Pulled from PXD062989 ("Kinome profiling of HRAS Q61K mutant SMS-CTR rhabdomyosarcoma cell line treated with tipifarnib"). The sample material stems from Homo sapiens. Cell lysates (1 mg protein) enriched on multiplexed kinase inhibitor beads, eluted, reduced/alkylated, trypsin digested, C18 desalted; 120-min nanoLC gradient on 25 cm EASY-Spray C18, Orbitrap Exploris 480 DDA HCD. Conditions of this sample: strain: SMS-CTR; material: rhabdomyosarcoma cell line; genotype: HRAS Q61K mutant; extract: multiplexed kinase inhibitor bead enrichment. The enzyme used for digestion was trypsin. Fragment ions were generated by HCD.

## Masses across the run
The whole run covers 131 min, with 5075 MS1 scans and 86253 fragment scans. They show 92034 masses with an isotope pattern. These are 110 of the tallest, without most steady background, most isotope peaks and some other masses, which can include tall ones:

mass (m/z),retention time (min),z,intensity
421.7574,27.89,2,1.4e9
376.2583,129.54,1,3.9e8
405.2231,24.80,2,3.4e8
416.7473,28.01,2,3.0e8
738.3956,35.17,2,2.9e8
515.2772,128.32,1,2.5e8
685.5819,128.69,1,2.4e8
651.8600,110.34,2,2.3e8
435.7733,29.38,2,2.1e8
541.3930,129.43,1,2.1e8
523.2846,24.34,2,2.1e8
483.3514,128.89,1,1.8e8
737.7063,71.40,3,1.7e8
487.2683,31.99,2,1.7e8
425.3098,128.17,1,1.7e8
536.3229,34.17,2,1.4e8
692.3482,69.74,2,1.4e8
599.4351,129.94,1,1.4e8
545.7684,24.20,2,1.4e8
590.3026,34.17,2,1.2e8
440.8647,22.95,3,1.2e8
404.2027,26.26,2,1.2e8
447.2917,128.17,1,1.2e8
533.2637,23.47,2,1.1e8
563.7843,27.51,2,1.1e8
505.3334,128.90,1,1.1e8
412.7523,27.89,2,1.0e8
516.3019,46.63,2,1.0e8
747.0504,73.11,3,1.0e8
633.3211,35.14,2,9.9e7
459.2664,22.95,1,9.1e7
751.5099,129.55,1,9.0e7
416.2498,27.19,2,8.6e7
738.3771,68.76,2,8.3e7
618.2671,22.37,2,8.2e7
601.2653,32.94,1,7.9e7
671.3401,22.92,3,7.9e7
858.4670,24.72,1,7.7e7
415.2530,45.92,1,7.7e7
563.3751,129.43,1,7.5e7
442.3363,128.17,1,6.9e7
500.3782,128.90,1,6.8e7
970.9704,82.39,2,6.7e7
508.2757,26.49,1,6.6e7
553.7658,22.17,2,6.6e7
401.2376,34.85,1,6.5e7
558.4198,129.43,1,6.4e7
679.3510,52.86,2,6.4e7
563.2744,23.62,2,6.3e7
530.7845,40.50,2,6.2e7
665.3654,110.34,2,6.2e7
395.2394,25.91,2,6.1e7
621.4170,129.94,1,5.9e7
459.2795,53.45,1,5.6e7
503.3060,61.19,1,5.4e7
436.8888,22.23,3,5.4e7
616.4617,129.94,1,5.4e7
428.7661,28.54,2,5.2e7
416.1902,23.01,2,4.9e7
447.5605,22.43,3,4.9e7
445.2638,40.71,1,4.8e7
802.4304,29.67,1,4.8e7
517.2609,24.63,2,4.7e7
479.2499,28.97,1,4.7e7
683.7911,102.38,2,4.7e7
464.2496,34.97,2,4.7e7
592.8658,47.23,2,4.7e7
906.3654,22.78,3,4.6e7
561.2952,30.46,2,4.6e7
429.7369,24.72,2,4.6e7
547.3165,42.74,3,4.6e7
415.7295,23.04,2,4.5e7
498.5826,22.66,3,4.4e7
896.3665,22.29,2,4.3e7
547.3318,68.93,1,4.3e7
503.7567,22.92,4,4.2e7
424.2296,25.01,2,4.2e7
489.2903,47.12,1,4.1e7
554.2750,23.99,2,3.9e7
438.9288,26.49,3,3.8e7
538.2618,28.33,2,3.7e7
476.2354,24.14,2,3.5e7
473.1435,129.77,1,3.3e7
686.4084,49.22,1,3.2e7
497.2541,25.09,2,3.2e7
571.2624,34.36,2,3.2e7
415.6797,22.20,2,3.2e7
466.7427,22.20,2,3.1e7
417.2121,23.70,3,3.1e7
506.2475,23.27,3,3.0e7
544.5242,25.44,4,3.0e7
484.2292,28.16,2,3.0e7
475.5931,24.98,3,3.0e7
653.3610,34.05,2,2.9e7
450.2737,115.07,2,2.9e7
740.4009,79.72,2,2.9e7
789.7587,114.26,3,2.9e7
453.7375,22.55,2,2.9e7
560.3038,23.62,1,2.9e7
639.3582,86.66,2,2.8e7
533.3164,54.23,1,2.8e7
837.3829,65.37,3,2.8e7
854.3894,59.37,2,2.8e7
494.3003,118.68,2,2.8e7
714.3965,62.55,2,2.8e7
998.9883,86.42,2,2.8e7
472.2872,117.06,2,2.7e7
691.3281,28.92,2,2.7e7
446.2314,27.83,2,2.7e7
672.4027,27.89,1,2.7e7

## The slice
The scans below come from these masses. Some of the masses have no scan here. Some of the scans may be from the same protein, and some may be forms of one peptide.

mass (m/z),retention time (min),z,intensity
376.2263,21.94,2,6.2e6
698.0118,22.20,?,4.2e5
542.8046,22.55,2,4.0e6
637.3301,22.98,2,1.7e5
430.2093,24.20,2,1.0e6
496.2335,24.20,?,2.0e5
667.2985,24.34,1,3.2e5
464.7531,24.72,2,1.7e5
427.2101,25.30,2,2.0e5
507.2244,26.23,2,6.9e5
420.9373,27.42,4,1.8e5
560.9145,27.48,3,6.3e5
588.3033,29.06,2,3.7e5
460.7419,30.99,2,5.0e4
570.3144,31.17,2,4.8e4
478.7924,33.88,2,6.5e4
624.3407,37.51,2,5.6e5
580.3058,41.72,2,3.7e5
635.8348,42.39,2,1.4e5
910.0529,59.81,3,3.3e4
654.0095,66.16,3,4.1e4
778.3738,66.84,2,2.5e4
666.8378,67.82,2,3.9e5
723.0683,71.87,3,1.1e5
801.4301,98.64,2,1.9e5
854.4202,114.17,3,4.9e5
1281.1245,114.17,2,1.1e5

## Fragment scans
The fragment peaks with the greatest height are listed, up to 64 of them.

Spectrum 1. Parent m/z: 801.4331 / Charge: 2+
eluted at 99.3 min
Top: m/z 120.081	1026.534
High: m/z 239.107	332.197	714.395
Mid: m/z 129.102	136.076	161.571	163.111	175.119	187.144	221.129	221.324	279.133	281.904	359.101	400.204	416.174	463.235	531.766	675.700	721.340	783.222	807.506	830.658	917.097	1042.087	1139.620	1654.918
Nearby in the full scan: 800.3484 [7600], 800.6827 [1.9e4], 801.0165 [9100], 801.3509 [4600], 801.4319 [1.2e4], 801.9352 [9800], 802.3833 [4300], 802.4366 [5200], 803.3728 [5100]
Rank 1: AIFMIPTNPPPTFR
Confidence: high
From: Serine/threonine-protein kinase 3 (STK3, Q13188) (or a close relative)
Marked peaks: y9 = 1026.534 | immonium F = 120.081 | b3 = 332.197 | y6 = 714.395 | y1 = 175.119 | b4 = 463.235 | y10 = 1139.620

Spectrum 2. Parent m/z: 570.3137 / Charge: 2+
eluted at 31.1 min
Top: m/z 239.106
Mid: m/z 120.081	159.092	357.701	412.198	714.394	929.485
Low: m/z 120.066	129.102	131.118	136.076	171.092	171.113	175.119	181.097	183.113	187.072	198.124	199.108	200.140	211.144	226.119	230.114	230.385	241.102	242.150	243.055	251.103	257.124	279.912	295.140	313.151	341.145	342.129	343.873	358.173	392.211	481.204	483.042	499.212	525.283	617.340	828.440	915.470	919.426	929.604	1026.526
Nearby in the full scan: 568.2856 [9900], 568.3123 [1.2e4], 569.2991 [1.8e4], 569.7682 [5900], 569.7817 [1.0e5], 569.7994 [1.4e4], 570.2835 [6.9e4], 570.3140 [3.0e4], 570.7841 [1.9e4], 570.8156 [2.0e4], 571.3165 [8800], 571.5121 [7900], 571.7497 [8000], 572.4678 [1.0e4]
Rank 1: IPTNPPPTFR
Confidence: very high
From: Serine/threonine-protein kinase 3 (STK3, Q13188) (or a close relative)
Marked peaks: y6 = 714.394 | y8 = 929.485 | immonium F = 120.081 | y6++ = 357.701 | y7 = 828.440 | y1 = 175.119 | y5 = 617.340 | b2 = 211.144

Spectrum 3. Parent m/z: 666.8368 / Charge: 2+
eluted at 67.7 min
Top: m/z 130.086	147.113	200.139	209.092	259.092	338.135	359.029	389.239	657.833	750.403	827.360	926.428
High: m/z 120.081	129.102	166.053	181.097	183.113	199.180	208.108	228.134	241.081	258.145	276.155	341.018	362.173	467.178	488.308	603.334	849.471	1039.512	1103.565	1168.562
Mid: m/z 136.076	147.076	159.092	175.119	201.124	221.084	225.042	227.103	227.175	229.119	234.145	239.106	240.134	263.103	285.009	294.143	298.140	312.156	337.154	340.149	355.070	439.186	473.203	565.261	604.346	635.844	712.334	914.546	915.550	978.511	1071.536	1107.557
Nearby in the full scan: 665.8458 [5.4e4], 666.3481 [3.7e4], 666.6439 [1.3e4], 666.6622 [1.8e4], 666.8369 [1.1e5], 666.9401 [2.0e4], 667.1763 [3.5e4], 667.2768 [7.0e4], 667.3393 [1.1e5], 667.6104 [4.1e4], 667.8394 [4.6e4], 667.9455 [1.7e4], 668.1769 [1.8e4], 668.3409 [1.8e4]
Rank 1: QPEEVFDVLEK
Confidence: very high
From: Serine/threonine-protein kinase 3 (STK3, Q13188) (or a close relative)
Marked peaks: y6 = 750.403 | prec-H2O++ = 657.833 | b8-H2O = 926.428 | b7-H2O = 827.360 | b2-NH3 = 209.092 | int. EE = 259.092 | y1-NH3 = 130.086 | y1 = 147.113 | b3-NH3 = 338.135 | y3 = 389.239 | y7 = 849.471 | y2-H2O = 258.145 | y1-H2O = 129.102 | int. EE-H2O = 241.081 | y5 = 603.334 | y2 = 276.155 | immonium F = 120.081 | y4 = 488.308 | b9-H2O = 1039.512 | b4-NH3 = 467.178 | b2-H2O = 208.108 | b10-H2O = 1168.562 | int. VFD = 362.173 | y9 = 1107.557 | int. EV-CO = 201.124 | y8 = 978.511 | int. FD = 263.103 | int. EV = 229.119 | b6-H2O = 712.334 | int. PE = 227.103 | b5-H2O = 565.261 | b3-H2O = 337.154

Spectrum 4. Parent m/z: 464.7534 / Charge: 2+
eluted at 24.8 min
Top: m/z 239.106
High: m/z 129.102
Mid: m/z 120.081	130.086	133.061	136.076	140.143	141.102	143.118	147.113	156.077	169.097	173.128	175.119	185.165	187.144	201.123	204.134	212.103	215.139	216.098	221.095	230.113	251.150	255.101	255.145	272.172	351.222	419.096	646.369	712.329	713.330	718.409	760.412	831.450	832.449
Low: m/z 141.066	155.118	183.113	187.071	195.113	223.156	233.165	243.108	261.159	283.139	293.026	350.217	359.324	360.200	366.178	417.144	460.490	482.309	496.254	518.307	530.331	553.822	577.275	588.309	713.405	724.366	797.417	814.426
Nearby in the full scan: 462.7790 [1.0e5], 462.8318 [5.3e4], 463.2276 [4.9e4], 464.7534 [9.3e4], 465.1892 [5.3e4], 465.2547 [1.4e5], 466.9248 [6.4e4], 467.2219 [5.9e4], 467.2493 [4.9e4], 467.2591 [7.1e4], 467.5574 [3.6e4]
Rank 1: PANQFVPR
Confidence: very high
From: Casein kinase II subunit beta (CSNK2B, P67870)
Marked peaks: a2 = 141.102 | y1 = 175.119 | immonium F = 120.081 | y7 = 831.450 | y6 = 760.412 | b2 = 169.097 | y5 = 646.369 | y2 = 272.172 | a3 = 255.145 | y7-NH3 = 814.426 | b3 = 283.139 | y4 = 518.307

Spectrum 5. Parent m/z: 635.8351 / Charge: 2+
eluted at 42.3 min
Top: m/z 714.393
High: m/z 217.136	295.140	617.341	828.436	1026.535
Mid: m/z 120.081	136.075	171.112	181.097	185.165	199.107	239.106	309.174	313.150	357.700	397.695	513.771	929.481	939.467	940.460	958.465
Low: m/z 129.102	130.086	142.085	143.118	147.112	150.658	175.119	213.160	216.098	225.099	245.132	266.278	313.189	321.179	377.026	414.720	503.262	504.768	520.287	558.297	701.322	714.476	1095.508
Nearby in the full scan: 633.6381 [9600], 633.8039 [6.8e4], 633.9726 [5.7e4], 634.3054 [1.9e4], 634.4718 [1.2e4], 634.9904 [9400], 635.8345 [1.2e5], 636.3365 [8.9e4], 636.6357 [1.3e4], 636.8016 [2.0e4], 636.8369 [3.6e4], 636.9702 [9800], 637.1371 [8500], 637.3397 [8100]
Compared with scan 2, this peptide measures about 131.04 Da heavier. Recurring here: scan 2's y1, y5, y6, y6++, y7 and y8.
Rank 1: MIPTNPPPTFR
Confidence: very high
From: Serine/threonine-protein kinase 3 (STK3, Q13188) (or a close relative)
Marked peaks: y6 = 714.393 | int. PTN-H2O = 295.140 | a2 = 217.136 | y7 = 828.436 | y9 = 1026.535 | y5 = 617.341 | y6++ = 357.700 | int. PTN = 313.150 | int. PT = 199.107 | y8 = 929.481 | int. PT-CO = 171.112 | int. PT-H2O = 181.097 | y9++ = 513.771 | y5++ = 309.174 | immonium F = 120.081 | b2 = 245.132 | y1 = 175.119 | y4 = 520.287 | y7++ = 414.720 | y4-NH3 = 503.262 | int. TN = 216.098 | y9-H2O++ = 504.768

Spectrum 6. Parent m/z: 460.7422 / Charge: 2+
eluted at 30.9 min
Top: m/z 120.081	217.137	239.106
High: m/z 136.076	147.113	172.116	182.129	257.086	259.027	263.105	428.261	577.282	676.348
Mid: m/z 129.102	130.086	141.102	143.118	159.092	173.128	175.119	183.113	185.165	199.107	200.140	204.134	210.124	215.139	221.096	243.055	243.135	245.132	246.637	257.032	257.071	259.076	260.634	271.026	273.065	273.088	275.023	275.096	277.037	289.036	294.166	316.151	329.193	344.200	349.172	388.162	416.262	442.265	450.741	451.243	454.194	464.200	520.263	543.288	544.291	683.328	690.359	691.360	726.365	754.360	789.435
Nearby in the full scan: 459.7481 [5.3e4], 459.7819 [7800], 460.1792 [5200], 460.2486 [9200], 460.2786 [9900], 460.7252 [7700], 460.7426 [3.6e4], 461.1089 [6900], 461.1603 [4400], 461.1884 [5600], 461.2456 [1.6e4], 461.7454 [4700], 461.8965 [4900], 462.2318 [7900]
Rank 1: MLVLDSDK
Confidence: very high
From: Mitogen-activated protein kinase 14 (MAPK14, Q16539)
Marked peaks: a2 = 217.137 | y6 = 676.348 | y1 = 147.113 | y5 = 577.282 | y1-H2O = 129.102 | b2 = 245.132 | y3 = 349.172 | y7 = 789.435 | y4 = 464.200 | y1-NH3 = 130.086 | b3 = 344.200 | int. LDS = 316.151

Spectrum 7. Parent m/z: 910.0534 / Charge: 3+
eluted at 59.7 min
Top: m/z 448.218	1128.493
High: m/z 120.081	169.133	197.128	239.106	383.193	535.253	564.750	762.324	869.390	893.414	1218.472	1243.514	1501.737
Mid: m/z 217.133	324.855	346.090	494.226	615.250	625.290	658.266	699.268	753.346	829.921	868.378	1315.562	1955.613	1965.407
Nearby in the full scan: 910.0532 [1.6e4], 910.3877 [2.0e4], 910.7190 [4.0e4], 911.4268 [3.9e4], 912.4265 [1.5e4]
Rank 1: FAQYHDPDDEPVADPYDQSFESR
Confidence: high
From: Mitogen-activated protein kinase 14 (MAPK14, Q16539)
Marked peaks: y9 = 1128.493 | y10 = 1243.514 | b10 = 1218.472 | y9++ = 564.750 | immonium F = 120.081 | b6 = 762.324 | int. PVAD = 383.193 | y7 = 868.378 | y6 = 753.346 | y5 = 625.290 | b11++ = 658.266

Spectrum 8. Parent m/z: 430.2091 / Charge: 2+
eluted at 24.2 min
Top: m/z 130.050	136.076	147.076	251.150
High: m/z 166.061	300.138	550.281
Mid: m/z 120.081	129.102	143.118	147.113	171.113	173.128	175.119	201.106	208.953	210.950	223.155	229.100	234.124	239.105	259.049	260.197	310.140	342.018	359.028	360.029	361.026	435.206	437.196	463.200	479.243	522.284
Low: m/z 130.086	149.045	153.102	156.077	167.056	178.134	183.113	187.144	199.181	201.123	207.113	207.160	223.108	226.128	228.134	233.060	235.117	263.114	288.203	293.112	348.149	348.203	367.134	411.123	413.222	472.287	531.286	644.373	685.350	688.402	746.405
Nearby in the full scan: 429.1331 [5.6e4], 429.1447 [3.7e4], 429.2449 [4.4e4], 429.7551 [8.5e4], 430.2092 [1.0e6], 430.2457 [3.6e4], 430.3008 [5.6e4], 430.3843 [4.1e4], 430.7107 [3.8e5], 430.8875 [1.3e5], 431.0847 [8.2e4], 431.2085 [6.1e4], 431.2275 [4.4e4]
Rank 1: IHPMAYQ
Confidence: high
From: Casein kinase II subunit beta (CSNK2B, P67870)
Marked peaks: immonium Y = 136.076 | y1-NH3 = 130.050 | y1 = 147.076 | b2 = 251.150 | int. PMA = 300.138 | b5 = 550.281 | int. PM = 229.100 | int. PMAY = 463.200 | y2 = 310.140 | a2 = 223.155 | int. PM-CO = 201.106 | b4 = 479.243 | int. HPMA = 437.196 | a5 = 522.284 | y2-NH3 = 293.112 | int. HP = 235.117 | b3 = 348.203

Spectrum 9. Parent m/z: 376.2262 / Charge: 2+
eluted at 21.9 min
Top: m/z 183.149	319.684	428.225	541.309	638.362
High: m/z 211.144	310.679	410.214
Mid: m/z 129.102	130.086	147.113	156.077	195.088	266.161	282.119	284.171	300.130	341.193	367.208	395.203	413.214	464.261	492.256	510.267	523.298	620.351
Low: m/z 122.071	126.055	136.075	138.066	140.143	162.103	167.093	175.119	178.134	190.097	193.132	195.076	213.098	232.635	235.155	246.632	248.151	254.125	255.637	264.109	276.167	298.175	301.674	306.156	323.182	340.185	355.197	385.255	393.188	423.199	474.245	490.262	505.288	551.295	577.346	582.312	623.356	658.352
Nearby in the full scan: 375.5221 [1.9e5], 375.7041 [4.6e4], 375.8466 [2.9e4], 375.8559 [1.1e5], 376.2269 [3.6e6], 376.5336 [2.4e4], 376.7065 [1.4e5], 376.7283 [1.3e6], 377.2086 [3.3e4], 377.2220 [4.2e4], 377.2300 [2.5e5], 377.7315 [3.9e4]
Rank 1: LPISGHK
Confidence: very high
From: Filaggrin (FLG, P20930), a common contaminant
Marked peaks: y6++ = 319.684 | a2 = 183.149 | y4 = 428.225 | y6 = 638.362 | y5 = 541.309 | y6-H2O++ = 310.679 | b2 = 211.144 | y4-H2O = 410.214 | int. SGH = 282.119 | y5-H2O = 523.298 | int. PISGH = 492.256 | y2 = 284.171 | y1 = 147.113 | y1-H2O = 129.102 | int. ISGH = 395.203 | y2-H2O = 266.161 | y1-NH3 = 130.086 | y6-H2O = 620.351 | y3 = 341.193 | int. GH = 195.088 | int. SGH-H2O = 264.109 | int. GH-CO = 167.093 | y3-H2O = 323.182 | int. PIS = 298.175 | int. PISG = 355.197 | b2-H2O = 193.132

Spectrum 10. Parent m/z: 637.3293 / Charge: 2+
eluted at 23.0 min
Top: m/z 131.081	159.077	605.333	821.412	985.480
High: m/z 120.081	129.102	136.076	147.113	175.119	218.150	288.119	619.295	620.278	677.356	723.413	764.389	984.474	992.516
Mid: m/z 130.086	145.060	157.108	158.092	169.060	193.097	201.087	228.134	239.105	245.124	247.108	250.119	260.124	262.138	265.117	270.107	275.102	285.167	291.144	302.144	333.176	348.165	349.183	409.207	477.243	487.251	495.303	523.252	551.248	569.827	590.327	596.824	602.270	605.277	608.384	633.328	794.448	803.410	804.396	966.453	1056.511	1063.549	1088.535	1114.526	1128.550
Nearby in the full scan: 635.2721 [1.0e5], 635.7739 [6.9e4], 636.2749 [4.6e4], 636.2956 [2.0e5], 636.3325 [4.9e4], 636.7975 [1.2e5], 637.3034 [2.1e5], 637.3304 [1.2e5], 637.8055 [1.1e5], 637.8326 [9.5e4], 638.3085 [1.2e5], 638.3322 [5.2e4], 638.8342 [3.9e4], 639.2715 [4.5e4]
Rank 1: RQPILDAM(ox)DAK
Confidence: very high
From: Serine/threonine-protein kinase 3 (STK3, Q13188)
Marked peaks: prec-CH4SO++ = 605.333 | y2 = 218.150 | b9-CH4SO = 992.516 | b6 = 723.413 | y1 = 147.113 | y1-H2O = 129.102 | b9 = 1056.511 | b7 = 794.448 | y1-NH3 = 130.086 | y3 = 333.176 | b5 = 608.384 | y5 = 551.248 | b4 = 495.303 | b2 = 285.167 | b10-CH4SO = 1063.549 | y5-CH4SO = 487.251

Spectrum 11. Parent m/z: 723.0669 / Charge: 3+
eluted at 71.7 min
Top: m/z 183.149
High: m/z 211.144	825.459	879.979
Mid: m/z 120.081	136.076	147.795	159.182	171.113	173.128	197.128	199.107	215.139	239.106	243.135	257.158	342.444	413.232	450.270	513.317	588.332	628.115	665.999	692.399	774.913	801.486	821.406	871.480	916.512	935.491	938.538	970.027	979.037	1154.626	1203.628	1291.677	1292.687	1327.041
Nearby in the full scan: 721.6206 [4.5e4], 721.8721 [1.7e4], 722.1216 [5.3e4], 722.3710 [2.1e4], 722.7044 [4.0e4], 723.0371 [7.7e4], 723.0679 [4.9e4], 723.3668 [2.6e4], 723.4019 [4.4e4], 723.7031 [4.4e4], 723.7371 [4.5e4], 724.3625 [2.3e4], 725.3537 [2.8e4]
Rank 1: PLPTPIGTVHTDLPSQPQLR
Confidence: high
From: Casein kinase I isoform gamma-2 (CSNK1G2, P78368)
Marked peaks: a2 = 183.149 | y16++ = 879.979 | y7 = 825.459 | b2 = 211.144 | y14++ = 774.913 | int. PT = 199.107 | int. IG = 171.113 | y10 = 1154.626 | y4 = 513.317 | y11 iso1 = 1292.687 | y8 = 938.538 | y11 = 1291.677 | y16-NH3++ = 871.480 | y18++ = 979.037 | y7++ = 413.232 | y18-H2O++ = 970.027 | y4++ = 257.158

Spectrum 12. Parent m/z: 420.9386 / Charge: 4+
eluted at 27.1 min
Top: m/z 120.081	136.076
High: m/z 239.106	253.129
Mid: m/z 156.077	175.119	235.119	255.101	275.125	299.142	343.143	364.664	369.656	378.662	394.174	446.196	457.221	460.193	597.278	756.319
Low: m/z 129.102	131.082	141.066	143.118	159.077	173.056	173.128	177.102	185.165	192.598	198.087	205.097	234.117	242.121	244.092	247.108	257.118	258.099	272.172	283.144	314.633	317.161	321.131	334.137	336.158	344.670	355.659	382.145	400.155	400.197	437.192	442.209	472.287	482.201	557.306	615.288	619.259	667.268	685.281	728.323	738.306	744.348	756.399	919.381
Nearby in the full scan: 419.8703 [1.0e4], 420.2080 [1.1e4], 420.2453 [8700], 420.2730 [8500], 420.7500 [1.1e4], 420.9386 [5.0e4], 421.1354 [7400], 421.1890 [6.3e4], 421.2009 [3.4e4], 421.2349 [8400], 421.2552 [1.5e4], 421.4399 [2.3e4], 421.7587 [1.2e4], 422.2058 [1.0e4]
Rank 1: HHHTDGAYFGTGFPH
Confidence: very high
From: Casein kinase II subunit beta (CSNK2B, P67870)
Marked peaks: immonium F = 120.081 | immonium Y = 136.076 | y2 = 253.129 | b7++ = 378.662 | y1 = 156.077 | b7 = 756.319 | y2-H2O = 235.119 | b6++ = 343.143 | b2 = 275.125 | y6-H2O++ = 299.142 | y6-H2O = 597.278 | y4 = 457.221 | b7-H2O++ = 369.656 | b3-H2O = 394.174 | b8++ = 460.193 | b7-H2O = 738.306 | a7 = 728.323 | b6-H2O++ = 334.137 | b6 = 685.281 | b8 = 919.381 | y7-H2O = 744.348 | y6 = 615.288 | b5++ = 314.633 | int. GT-H2O = 141.066 | int. FG-CO = 177.102 | int. DG = 173.056 | int. GT = 159.077 | b6-H2O = 667.268 | int. GT-CO = 131.082 | int. FG = 205.097 | y3 = 400.197 | b4++ = 257.118 | int. DGA = 244.092

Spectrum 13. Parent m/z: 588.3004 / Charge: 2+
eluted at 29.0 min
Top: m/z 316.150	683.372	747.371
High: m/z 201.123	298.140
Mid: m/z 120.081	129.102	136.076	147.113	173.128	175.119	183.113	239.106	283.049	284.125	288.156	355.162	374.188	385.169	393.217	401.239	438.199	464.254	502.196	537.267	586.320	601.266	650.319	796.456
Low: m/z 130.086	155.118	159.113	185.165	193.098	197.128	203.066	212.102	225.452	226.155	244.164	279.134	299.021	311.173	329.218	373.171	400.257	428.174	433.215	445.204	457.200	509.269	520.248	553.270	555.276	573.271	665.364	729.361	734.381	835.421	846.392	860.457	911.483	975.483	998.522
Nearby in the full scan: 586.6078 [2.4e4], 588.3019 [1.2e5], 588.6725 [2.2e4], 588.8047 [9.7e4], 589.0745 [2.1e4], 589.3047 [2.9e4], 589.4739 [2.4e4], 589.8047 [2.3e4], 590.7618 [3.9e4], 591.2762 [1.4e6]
Rank 1: LSDIPGEAM(ox)VK
Confidence: very high
From: Casein kinase II subunit beta (CSNK2B, P67870)
Marked peaks: y7 = 747.371 | b3 = 316.150 | y7-CH4SO = 683.372 | b3-H2O = 298.140 | b2 = 201.123 | y7++ = 374.188 | int. PGEAM(ox) = 502.196 | a2 = 173.128 | b2-H2O = 183.113 | int. PGEAM(ox)V = 601.266 | y6 = 650.319 | y1-H2O = 129.102 | y6-CH4SO = 586.320 | int. PGEA = 355.162 | y3 = 393.217 | y4 = 464.254 | int. PGE = 284.125 | y1 = 147.113 | a3 = 288.156 | y8-CH4SO = 796.456 | y9 = 975.483 | y8 = 860.457 | y7-H2O = 729.361 | y1-NH3 = 130.086 | int. SD = 203.066 | y4-CH4SO = 400.257 | y10-CH4SO = 998.522 | y3-CH4SO = 329.218 | y9-CH4SO = 911.483

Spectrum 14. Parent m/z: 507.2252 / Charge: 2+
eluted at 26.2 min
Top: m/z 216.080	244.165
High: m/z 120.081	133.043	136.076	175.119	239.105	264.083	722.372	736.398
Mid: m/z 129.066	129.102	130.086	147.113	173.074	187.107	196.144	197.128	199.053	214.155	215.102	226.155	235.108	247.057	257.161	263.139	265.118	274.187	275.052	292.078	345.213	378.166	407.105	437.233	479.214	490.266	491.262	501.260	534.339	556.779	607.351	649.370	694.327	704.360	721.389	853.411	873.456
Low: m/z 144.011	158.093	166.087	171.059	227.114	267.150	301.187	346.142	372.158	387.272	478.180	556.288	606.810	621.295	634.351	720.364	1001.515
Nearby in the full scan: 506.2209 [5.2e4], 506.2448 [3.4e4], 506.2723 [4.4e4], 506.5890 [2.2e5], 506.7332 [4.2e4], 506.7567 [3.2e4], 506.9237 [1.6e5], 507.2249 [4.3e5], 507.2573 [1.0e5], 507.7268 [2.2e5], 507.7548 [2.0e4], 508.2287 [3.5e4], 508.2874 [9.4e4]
Rank 1: C(cam)MDVYTPK
Confidence: very high
From: Casein kinase II subunit beta (CSNK2B, P67870)
Marked peaks: y2 = 244.165 | y6 = 722.372 | a1 = 133.043 | a2 = 264.083 | immonium Y = 136.076 | b3 = 407.105 | y3 = 345.213 | y1-H2O = 129.102 | y2-H2O = 226.155 | y1 = 147.113 | y4-H2O = 490.266 | y7 = 853.411 | y1-NH3 = 130.086 | int. DVY = 378.166 | b2 = 292.078 | y6-H2O = 704.360 | int. DVYT = 479.214 | int. MDV = 346.142
Apparently also in the isolation window: QIM(ox)QGAHSDFIVR, charge 3, m/z 506.59; its peaks: y1 = 175.119 | y2 = 274.187 | y3 = 387.272 | y4 = 534.339 | y5 = 649.370 | y6 = 736.398 | y7 = 873.456 | y9 = 1001.515

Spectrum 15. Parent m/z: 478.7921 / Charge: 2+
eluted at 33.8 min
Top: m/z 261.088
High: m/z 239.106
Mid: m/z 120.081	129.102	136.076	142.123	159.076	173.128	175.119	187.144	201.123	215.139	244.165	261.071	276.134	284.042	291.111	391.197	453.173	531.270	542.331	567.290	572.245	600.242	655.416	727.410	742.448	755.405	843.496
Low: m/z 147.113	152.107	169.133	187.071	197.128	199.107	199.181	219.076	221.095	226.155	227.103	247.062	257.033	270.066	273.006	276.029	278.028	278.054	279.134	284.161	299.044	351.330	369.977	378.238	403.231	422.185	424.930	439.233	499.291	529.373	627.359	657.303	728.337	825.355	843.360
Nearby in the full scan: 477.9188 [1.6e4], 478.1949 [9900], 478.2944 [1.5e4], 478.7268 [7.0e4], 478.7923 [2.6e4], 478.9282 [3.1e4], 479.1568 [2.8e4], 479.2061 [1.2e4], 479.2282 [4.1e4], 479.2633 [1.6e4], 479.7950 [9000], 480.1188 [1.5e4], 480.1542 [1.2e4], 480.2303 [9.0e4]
Rank 1: LTSIANLPK
Confidence: very high
From: Acidic leucine-rich nuclear phosphoprotein 32 family member A (ANP32A, P39687) (or a close relative)
Marked peaks: a2 = 187.144 | y2 = 244.165 | y7 = 742.448 | y1-H2O = 129.102 | y8 = 843.496 | y5 = 542.331 | b2 = 215.139 | y6 = 655.416 | b2-H2O = 197.128 | y1 = 147.113 | y2-H2O = 226.155 | b3-H2O = 284.161

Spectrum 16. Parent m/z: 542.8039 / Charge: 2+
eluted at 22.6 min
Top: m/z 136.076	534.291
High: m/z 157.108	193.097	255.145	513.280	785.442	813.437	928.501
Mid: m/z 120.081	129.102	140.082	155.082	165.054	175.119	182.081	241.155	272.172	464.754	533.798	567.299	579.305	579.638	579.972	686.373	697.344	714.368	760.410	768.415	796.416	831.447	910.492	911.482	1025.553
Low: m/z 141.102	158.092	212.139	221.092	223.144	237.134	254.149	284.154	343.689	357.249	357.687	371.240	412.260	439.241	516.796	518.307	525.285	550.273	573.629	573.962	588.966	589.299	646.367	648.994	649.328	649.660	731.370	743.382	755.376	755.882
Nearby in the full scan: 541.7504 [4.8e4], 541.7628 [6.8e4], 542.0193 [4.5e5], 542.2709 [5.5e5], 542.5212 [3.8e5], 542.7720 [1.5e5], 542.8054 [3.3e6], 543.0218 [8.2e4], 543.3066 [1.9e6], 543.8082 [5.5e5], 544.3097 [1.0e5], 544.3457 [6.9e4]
Compared with scan 4, the neutral mass is about 156.10 Da heavier. Recurring here: scan 4's y1, y2, y4, y5, y6 and y7. Shifted by that mass: scan 4's b3 to 439.241 (b4 here).
Rank 1: RPANQFVPR
Confidence: very high
From: Casein kinase II subunit beta (CSNK2B, P67870)
Marked peaks: prec-NH3++ = 534.291 | y8 = 928.501 | y2-NH3 = 255.145 | b7 = 813.437 | y1-H2O = 157.108 | a7 = 785.442 | prec-H2O++ = 533.798 | y1 = 175.119 | immonium F = 120.081 | b6 = 714.368 | y2 = 272.172 | b5 = 567.299 | y7 = 831.447 | y8++ = 464.754 | y6 = 760.410 | a6 = 686.373 | b7-NH3 = 796.416 | b8 = 910.492 | y8-NH3 = 911.482 | b6-NH3 = 697.344 | b5++ = 284.154 | y1-NH3 = 158.092 | b5-NH3 = 550.273 | y4 = 518.307 | y3 = 371.240 | b4 = 439.241 | y5 = 646.367 | b6++ = 357.687 | b2-NH3 = 237.134 | y6-NH3 = 743.382

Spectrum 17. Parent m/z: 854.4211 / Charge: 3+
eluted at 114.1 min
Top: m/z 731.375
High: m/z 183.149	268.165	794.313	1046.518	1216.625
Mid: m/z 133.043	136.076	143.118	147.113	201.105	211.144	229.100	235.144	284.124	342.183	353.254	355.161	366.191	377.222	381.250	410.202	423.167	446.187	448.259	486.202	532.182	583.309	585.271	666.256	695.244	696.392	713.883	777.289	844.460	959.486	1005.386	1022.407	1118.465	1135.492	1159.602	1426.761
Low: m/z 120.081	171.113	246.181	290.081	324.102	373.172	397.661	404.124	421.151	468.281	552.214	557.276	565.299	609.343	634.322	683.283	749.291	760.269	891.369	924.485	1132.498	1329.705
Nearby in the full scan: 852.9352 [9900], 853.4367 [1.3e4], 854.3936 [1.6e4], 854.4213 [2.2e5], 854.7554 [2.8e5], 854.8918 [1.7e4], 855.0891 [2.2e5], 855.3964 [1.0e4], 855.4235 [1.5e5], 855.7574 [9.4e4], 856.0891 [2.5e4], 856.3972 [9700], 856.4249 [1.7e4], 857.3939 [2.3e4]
Rank 1: VYC(cam)ENQPMLPIGLSDIPGEAMVK
Confidence: very high
From: Casein kinase II subunit beta (CSNK2B, P67870)
Marked peaks: y7 = 731.375 | int. LP-CO = 183.149 | b6 = 794.313 | y10 = 1046.518 | int. PIG = 268.165 | y12 = 1216.625 | b9 = 1135.492 | y8 = 844.460 | int. PIGLSD = 583.309 | int. PGEA = 355.161 | int. LP = 211.144 | y9 = 959.486 | int. PGEAM = 486.202 | y14 = 1426.761 | b6-NH3 = 777.289 | y14++ = 713.883 | int. PM = 229.100 | int. PGEAMV = 585.271 | y4 = 448.259 | int. C(cam)ENQ = 532.182 | int. LPIG = 381.250 | b8 = 1022.407 | int. PGE = 284.124 | int. PML = 342.183 | immonium Y = 136.076 | y1 = 147.113 | b3 = 423.167 | a2 = 235.144 | int. IG-CO = 143.118 | b5 = 666.256 | b9-NH3 = 1118.465 | y3 = 377.222 | y11 = 1159.602 | y7++ = 366.191 | int. PM-CO = 201.105 | b8-NH3 = 1005.386 | immonium C(cam) = 133.043 | int. C(cam)E = 290.081 | int. PIGLS = 468.281 | int. GLSD = 373.172 | b4 = 552.214 | y13 = 1329.705 | int. C(cam)EN = 404.124 | y2 = 246.181 | int. PMLPIG = 609.343 | b7 = 891.369 | int. YC(cam) = 324.102 | y6 = 634.322 | int. IG = 171.113

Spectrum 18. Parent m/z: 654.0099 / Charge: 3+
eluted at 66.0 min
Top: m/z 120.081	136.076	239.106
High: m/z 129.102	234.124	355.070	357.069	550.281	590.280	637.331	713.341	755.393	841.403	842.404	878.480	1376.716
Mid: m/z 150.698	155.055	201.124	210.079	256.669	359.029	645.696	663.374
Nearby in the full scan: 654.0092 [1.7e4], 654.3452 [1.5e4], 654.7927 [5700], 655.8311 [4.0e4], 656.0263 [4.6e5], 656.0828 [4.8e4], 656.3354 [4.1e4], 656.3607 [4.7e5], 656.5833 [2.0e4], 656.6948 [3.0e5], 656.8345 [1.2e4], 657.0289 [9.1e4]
Rank 1: IHPMAYQLQLQAASNFK
Confidence: high
From: Casein kinase II subunit beta (CSNK2B, P67870)
Marked peaks: immonium Y = 136.076 | immonium F = 120.081 | y6 = 637.331 | b7 = 841.403 | b5 = 550.281 | y8 = 878.480 | y1-H2O = 129.102 | b6 = 713.341 | b12-H2O = 1376.716

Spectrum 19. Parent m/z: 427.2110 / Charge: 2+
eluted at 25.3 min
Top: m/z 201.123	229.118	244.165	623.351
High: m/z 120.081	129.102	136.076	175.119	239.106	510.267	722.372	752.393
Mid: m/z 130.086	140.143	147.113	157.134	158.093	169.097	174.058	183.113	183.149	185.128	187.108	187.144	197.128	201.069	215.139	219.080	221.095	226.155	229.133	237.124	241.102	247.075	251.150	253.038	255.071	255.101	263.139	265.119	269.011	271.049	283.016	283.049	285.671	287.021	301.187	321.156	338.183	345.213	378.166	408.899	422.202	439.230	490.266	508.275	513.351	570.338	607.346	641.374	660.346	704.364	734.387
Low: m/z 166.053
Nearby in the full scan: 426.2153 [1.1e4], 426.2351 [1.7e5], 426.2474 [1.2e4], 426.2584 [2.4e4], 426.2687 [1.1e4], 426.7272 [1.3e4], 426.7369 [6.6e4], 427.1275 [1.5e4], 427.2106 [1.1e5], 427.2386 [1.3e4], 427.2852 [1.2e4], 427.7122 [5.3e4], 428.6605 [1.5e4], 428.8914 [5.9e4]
Relative to scan 14, this peptide measures about 160.03 Da lighter. Shared peaks include that scan's y1, y2, y3 and y6. Shifted by that mass: that scan's b3 to 247.075 (b2 here).
Rank 1: MDVYTPK
Confidence: very high
From: Casein kinase II subunit beta (CSNK2B, P67870)
Marked peaks: y2 = 244.165 | y6 = 722.372 | immonium Y = 136.076 | y1-H2O = 129.102 | b2 = 247.075 | y3 = 345.213 | y1 = 147.113 | a2 = 219.080 | y4 = 508.275 | y5 = 607.346 | y2-H2O = 226.155 | y4-H2O = 490.266 | y1-NH3 = 130.086 | int. DVY = 378.166 | y6-H2O = 704.364

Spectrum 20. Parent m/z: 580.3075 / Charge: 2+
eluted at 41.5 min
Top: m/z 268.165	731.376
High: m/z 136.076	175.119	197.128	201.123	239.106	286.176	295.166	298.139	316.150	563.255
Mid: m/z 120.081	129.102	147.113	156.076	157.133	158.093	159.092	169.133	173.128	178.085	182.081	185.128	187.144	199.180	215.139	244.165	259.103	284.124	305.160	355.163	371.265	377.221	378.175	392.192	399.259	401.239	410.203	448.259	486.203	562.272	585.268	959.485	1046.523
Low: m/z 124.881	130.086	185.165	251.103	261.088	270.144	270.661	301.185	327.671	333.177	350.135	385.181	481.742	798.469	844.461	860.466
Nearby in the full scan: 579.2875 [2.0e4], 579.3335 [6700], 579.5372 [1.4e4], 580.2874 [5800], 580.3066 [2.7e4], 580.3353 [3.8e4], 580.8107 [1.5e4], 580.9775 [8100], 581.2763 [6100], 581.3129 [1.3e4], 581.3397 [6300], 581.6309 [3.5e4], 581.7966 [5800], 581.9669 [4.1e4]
Relative to scan 13, this peptide measures about 15.99 Da lighter. Recurring here: that scan's b2, b3 and y1. Moved by the same mass: scan 13's y3 to 377.221, y4 to 448.259, y7 to 731.376, y8 to 844.461, y9 to 959.485.
Rank 1: LSDIPGEAMVK
Confidence: very high
From: Casein kinase II subunit beta (CSNK2B, P67870)
Marked peaks: int. IPG = 268.165 | y7 = 731.376 | b3 = 316.150 | b3-H2O = 298.139 | b2 = 201.123 | a2 = 173.128 | int. PGEAMV = 585.268 | y1 = 147.113 | int. PGEA = 355.163 | y1-H2O = 129.102 | int. PGEAM = 486.203 | int. PGE = 284.124 | y4 = 448.259 | y10 = 1046.523 | y9 = 959.485 | y3 = 377.221 | y8 = 844.461 | y1-NH3 = 130.086

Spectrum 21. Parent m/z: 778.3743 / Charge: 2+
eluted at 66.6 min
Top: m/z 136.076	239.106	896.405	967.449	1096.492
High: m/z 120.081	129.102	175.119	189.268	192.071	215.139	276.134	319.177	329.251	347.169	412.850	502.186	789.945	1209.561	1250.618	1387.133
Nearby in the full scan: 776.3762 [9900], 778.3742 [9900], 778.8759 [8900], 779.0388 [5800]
Rank 1: FGAALEAFGESAETR
Confidence: high
From: Tubulin-specific chaperone D (TBCD, Q9BTW9)
Marked peaks: y10 = 1096.492 | y8 = 896.405 | y9 = 967.449 | b3 = 276.134 | y1 = 175.119 | y11 = 1209.561 | b4 = 347.169 | a4 = 319.177 | immonium F = 120.081

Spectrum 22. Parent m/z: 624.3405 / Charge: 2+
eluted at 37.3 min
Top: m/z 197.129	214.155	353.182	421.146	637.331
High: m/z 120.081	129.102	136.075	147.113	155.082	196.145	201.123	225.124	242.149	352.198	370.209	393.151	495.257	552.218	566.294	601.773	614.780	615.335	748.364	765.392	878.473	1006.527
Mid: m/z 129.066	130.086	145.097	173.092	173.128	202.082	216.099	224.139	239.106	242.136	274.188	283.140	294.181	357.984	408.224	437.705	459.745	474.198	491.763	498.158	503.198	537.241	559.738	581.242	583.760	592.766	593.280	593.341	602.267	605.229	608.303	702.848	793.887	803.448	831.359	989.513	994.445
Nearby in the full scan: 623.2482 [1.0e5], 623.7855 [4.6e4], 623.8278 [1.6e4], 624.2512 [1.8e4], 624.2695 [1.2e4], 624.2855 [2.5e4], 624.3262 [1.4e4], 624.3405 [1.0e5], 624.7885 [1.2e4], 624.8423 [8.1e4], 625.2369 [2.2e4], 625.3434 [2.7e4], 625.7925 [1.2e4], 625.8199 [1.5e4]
Rank 1: QLQLQAASNFK
Confidence: very high
From: Casein kinase II subunit beta (CSNK2B, P67870)
Marked peaks: b3-NH3 = 353.182 | a2 = 214.155 | y6 = 637.331 | y8 = 878.473 | b2 = 242.149 | y1-H2O = 129.102 | y9 = 1006.527 | y4 = 495.257 | y7-NH3 = 748.364 | y5 = 566.294 | immonium F = 120.081 | b3-H2O = 352.198 | b2-NH3 = 225.124 | prec-H2O++ = 615.335 | y7 = 765.392 | y1 = 147.113 | b3 = 370.209 | b2-H2O = 224.139 | y3 = 408.224 | int. SN = 202.082 | y9-NH3 = 989.513 | y2 = 294.181 | b5-H2O = 593.341 | y1-NH3 = 130.086

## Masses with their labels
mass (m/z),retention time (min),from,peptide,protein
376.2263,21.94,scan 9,LPISGHK,"FLG, a contaminant"
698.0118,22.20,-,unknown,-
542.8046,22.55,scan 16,RPANQFVPR,CSNK2B
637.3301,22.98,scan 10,RQPILDAM(ox)DAK,STK3
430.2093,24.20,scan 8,IHPMAYQ,CSNK2B
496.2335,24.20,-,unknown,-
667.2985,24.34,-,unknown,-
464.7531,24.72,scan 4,PANQFVPR,CSNK2B
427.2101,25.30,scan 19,MDVYTPK,CSNK2B
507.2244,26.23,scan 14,C(cam)MDVYTPK,CSNK2B
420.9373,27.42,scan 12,HHHTDGAYFGTGFPH,CSNK2B
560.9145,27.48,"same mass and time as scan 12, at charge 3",HHHTDGAYFGTGFPH,CSNK2B
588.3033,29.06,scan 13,LSDIPGEAM(ox)VK,CSNK2B
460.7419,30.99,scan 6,MLVLDSDK,MAPK14
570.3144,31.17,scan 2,IPTNPPPTFR,STK3 (or a close relative)
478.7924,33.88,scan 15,LTSIANLPK,ANP32A (or a close relative)
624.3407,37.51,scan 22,QLQLQAASNFK,CSNK2B
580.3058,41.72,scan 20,LSDIPGEAMVK,CSNK2B
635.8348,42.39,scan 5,MIPTNPPPTFR,STK3 (or a close relative)
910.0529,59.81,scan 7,FAQYHDPDDEPVADPYDQSFESR,MAPK14
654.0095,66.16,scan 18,IHPMAYQLQLQAASNFK,CSNK2B
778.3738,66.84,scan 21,FGAALEAFGESAETR,TBCD
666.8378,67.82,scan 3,QPEEVFDVLEK,STK3 (or a close relative)
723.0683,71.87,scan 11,PLPTPIGTVHTDLPSQPQLR,CSNK1G2
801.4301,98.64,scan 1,AIFMIPTNPPPTFR,STK3 (or a close relative)
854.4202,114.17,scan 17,VYC(cam)ENQPMLPIGLSDIPGEAMVK,CSNK2B
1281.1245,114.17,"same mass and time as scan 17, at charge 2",VYC(cam)ENQPMLPIGLSDIPGEAMVK,CSNK2B

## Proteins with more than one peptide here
- Scans 1, 2, 3, 5 and 10: 5 peptides of Serine/threonine-protein kinase 3 (STK3, Q13188). These scans cover residues 22-32, 229-242 and 474-484 of its 491 residues. 4 of the peptides could also come from a close relative.
- Scans 4, 8, 12, 13, 14, 16, 17, 18, 19, 20 and 22: 10 peptides of Casein kinase II subunit beta (CSNK2B, P67870). These scans cover residues 112-134, 140-147, 151-165, 178-186 and 192-208 of its 215 residues.
- Scans 6 and 7: 2 peptides of Mitogen-activated protein kinase 14 (MAPK14, Q16539). These scans cover residues 288-295 and 308-330 of its 360 residues.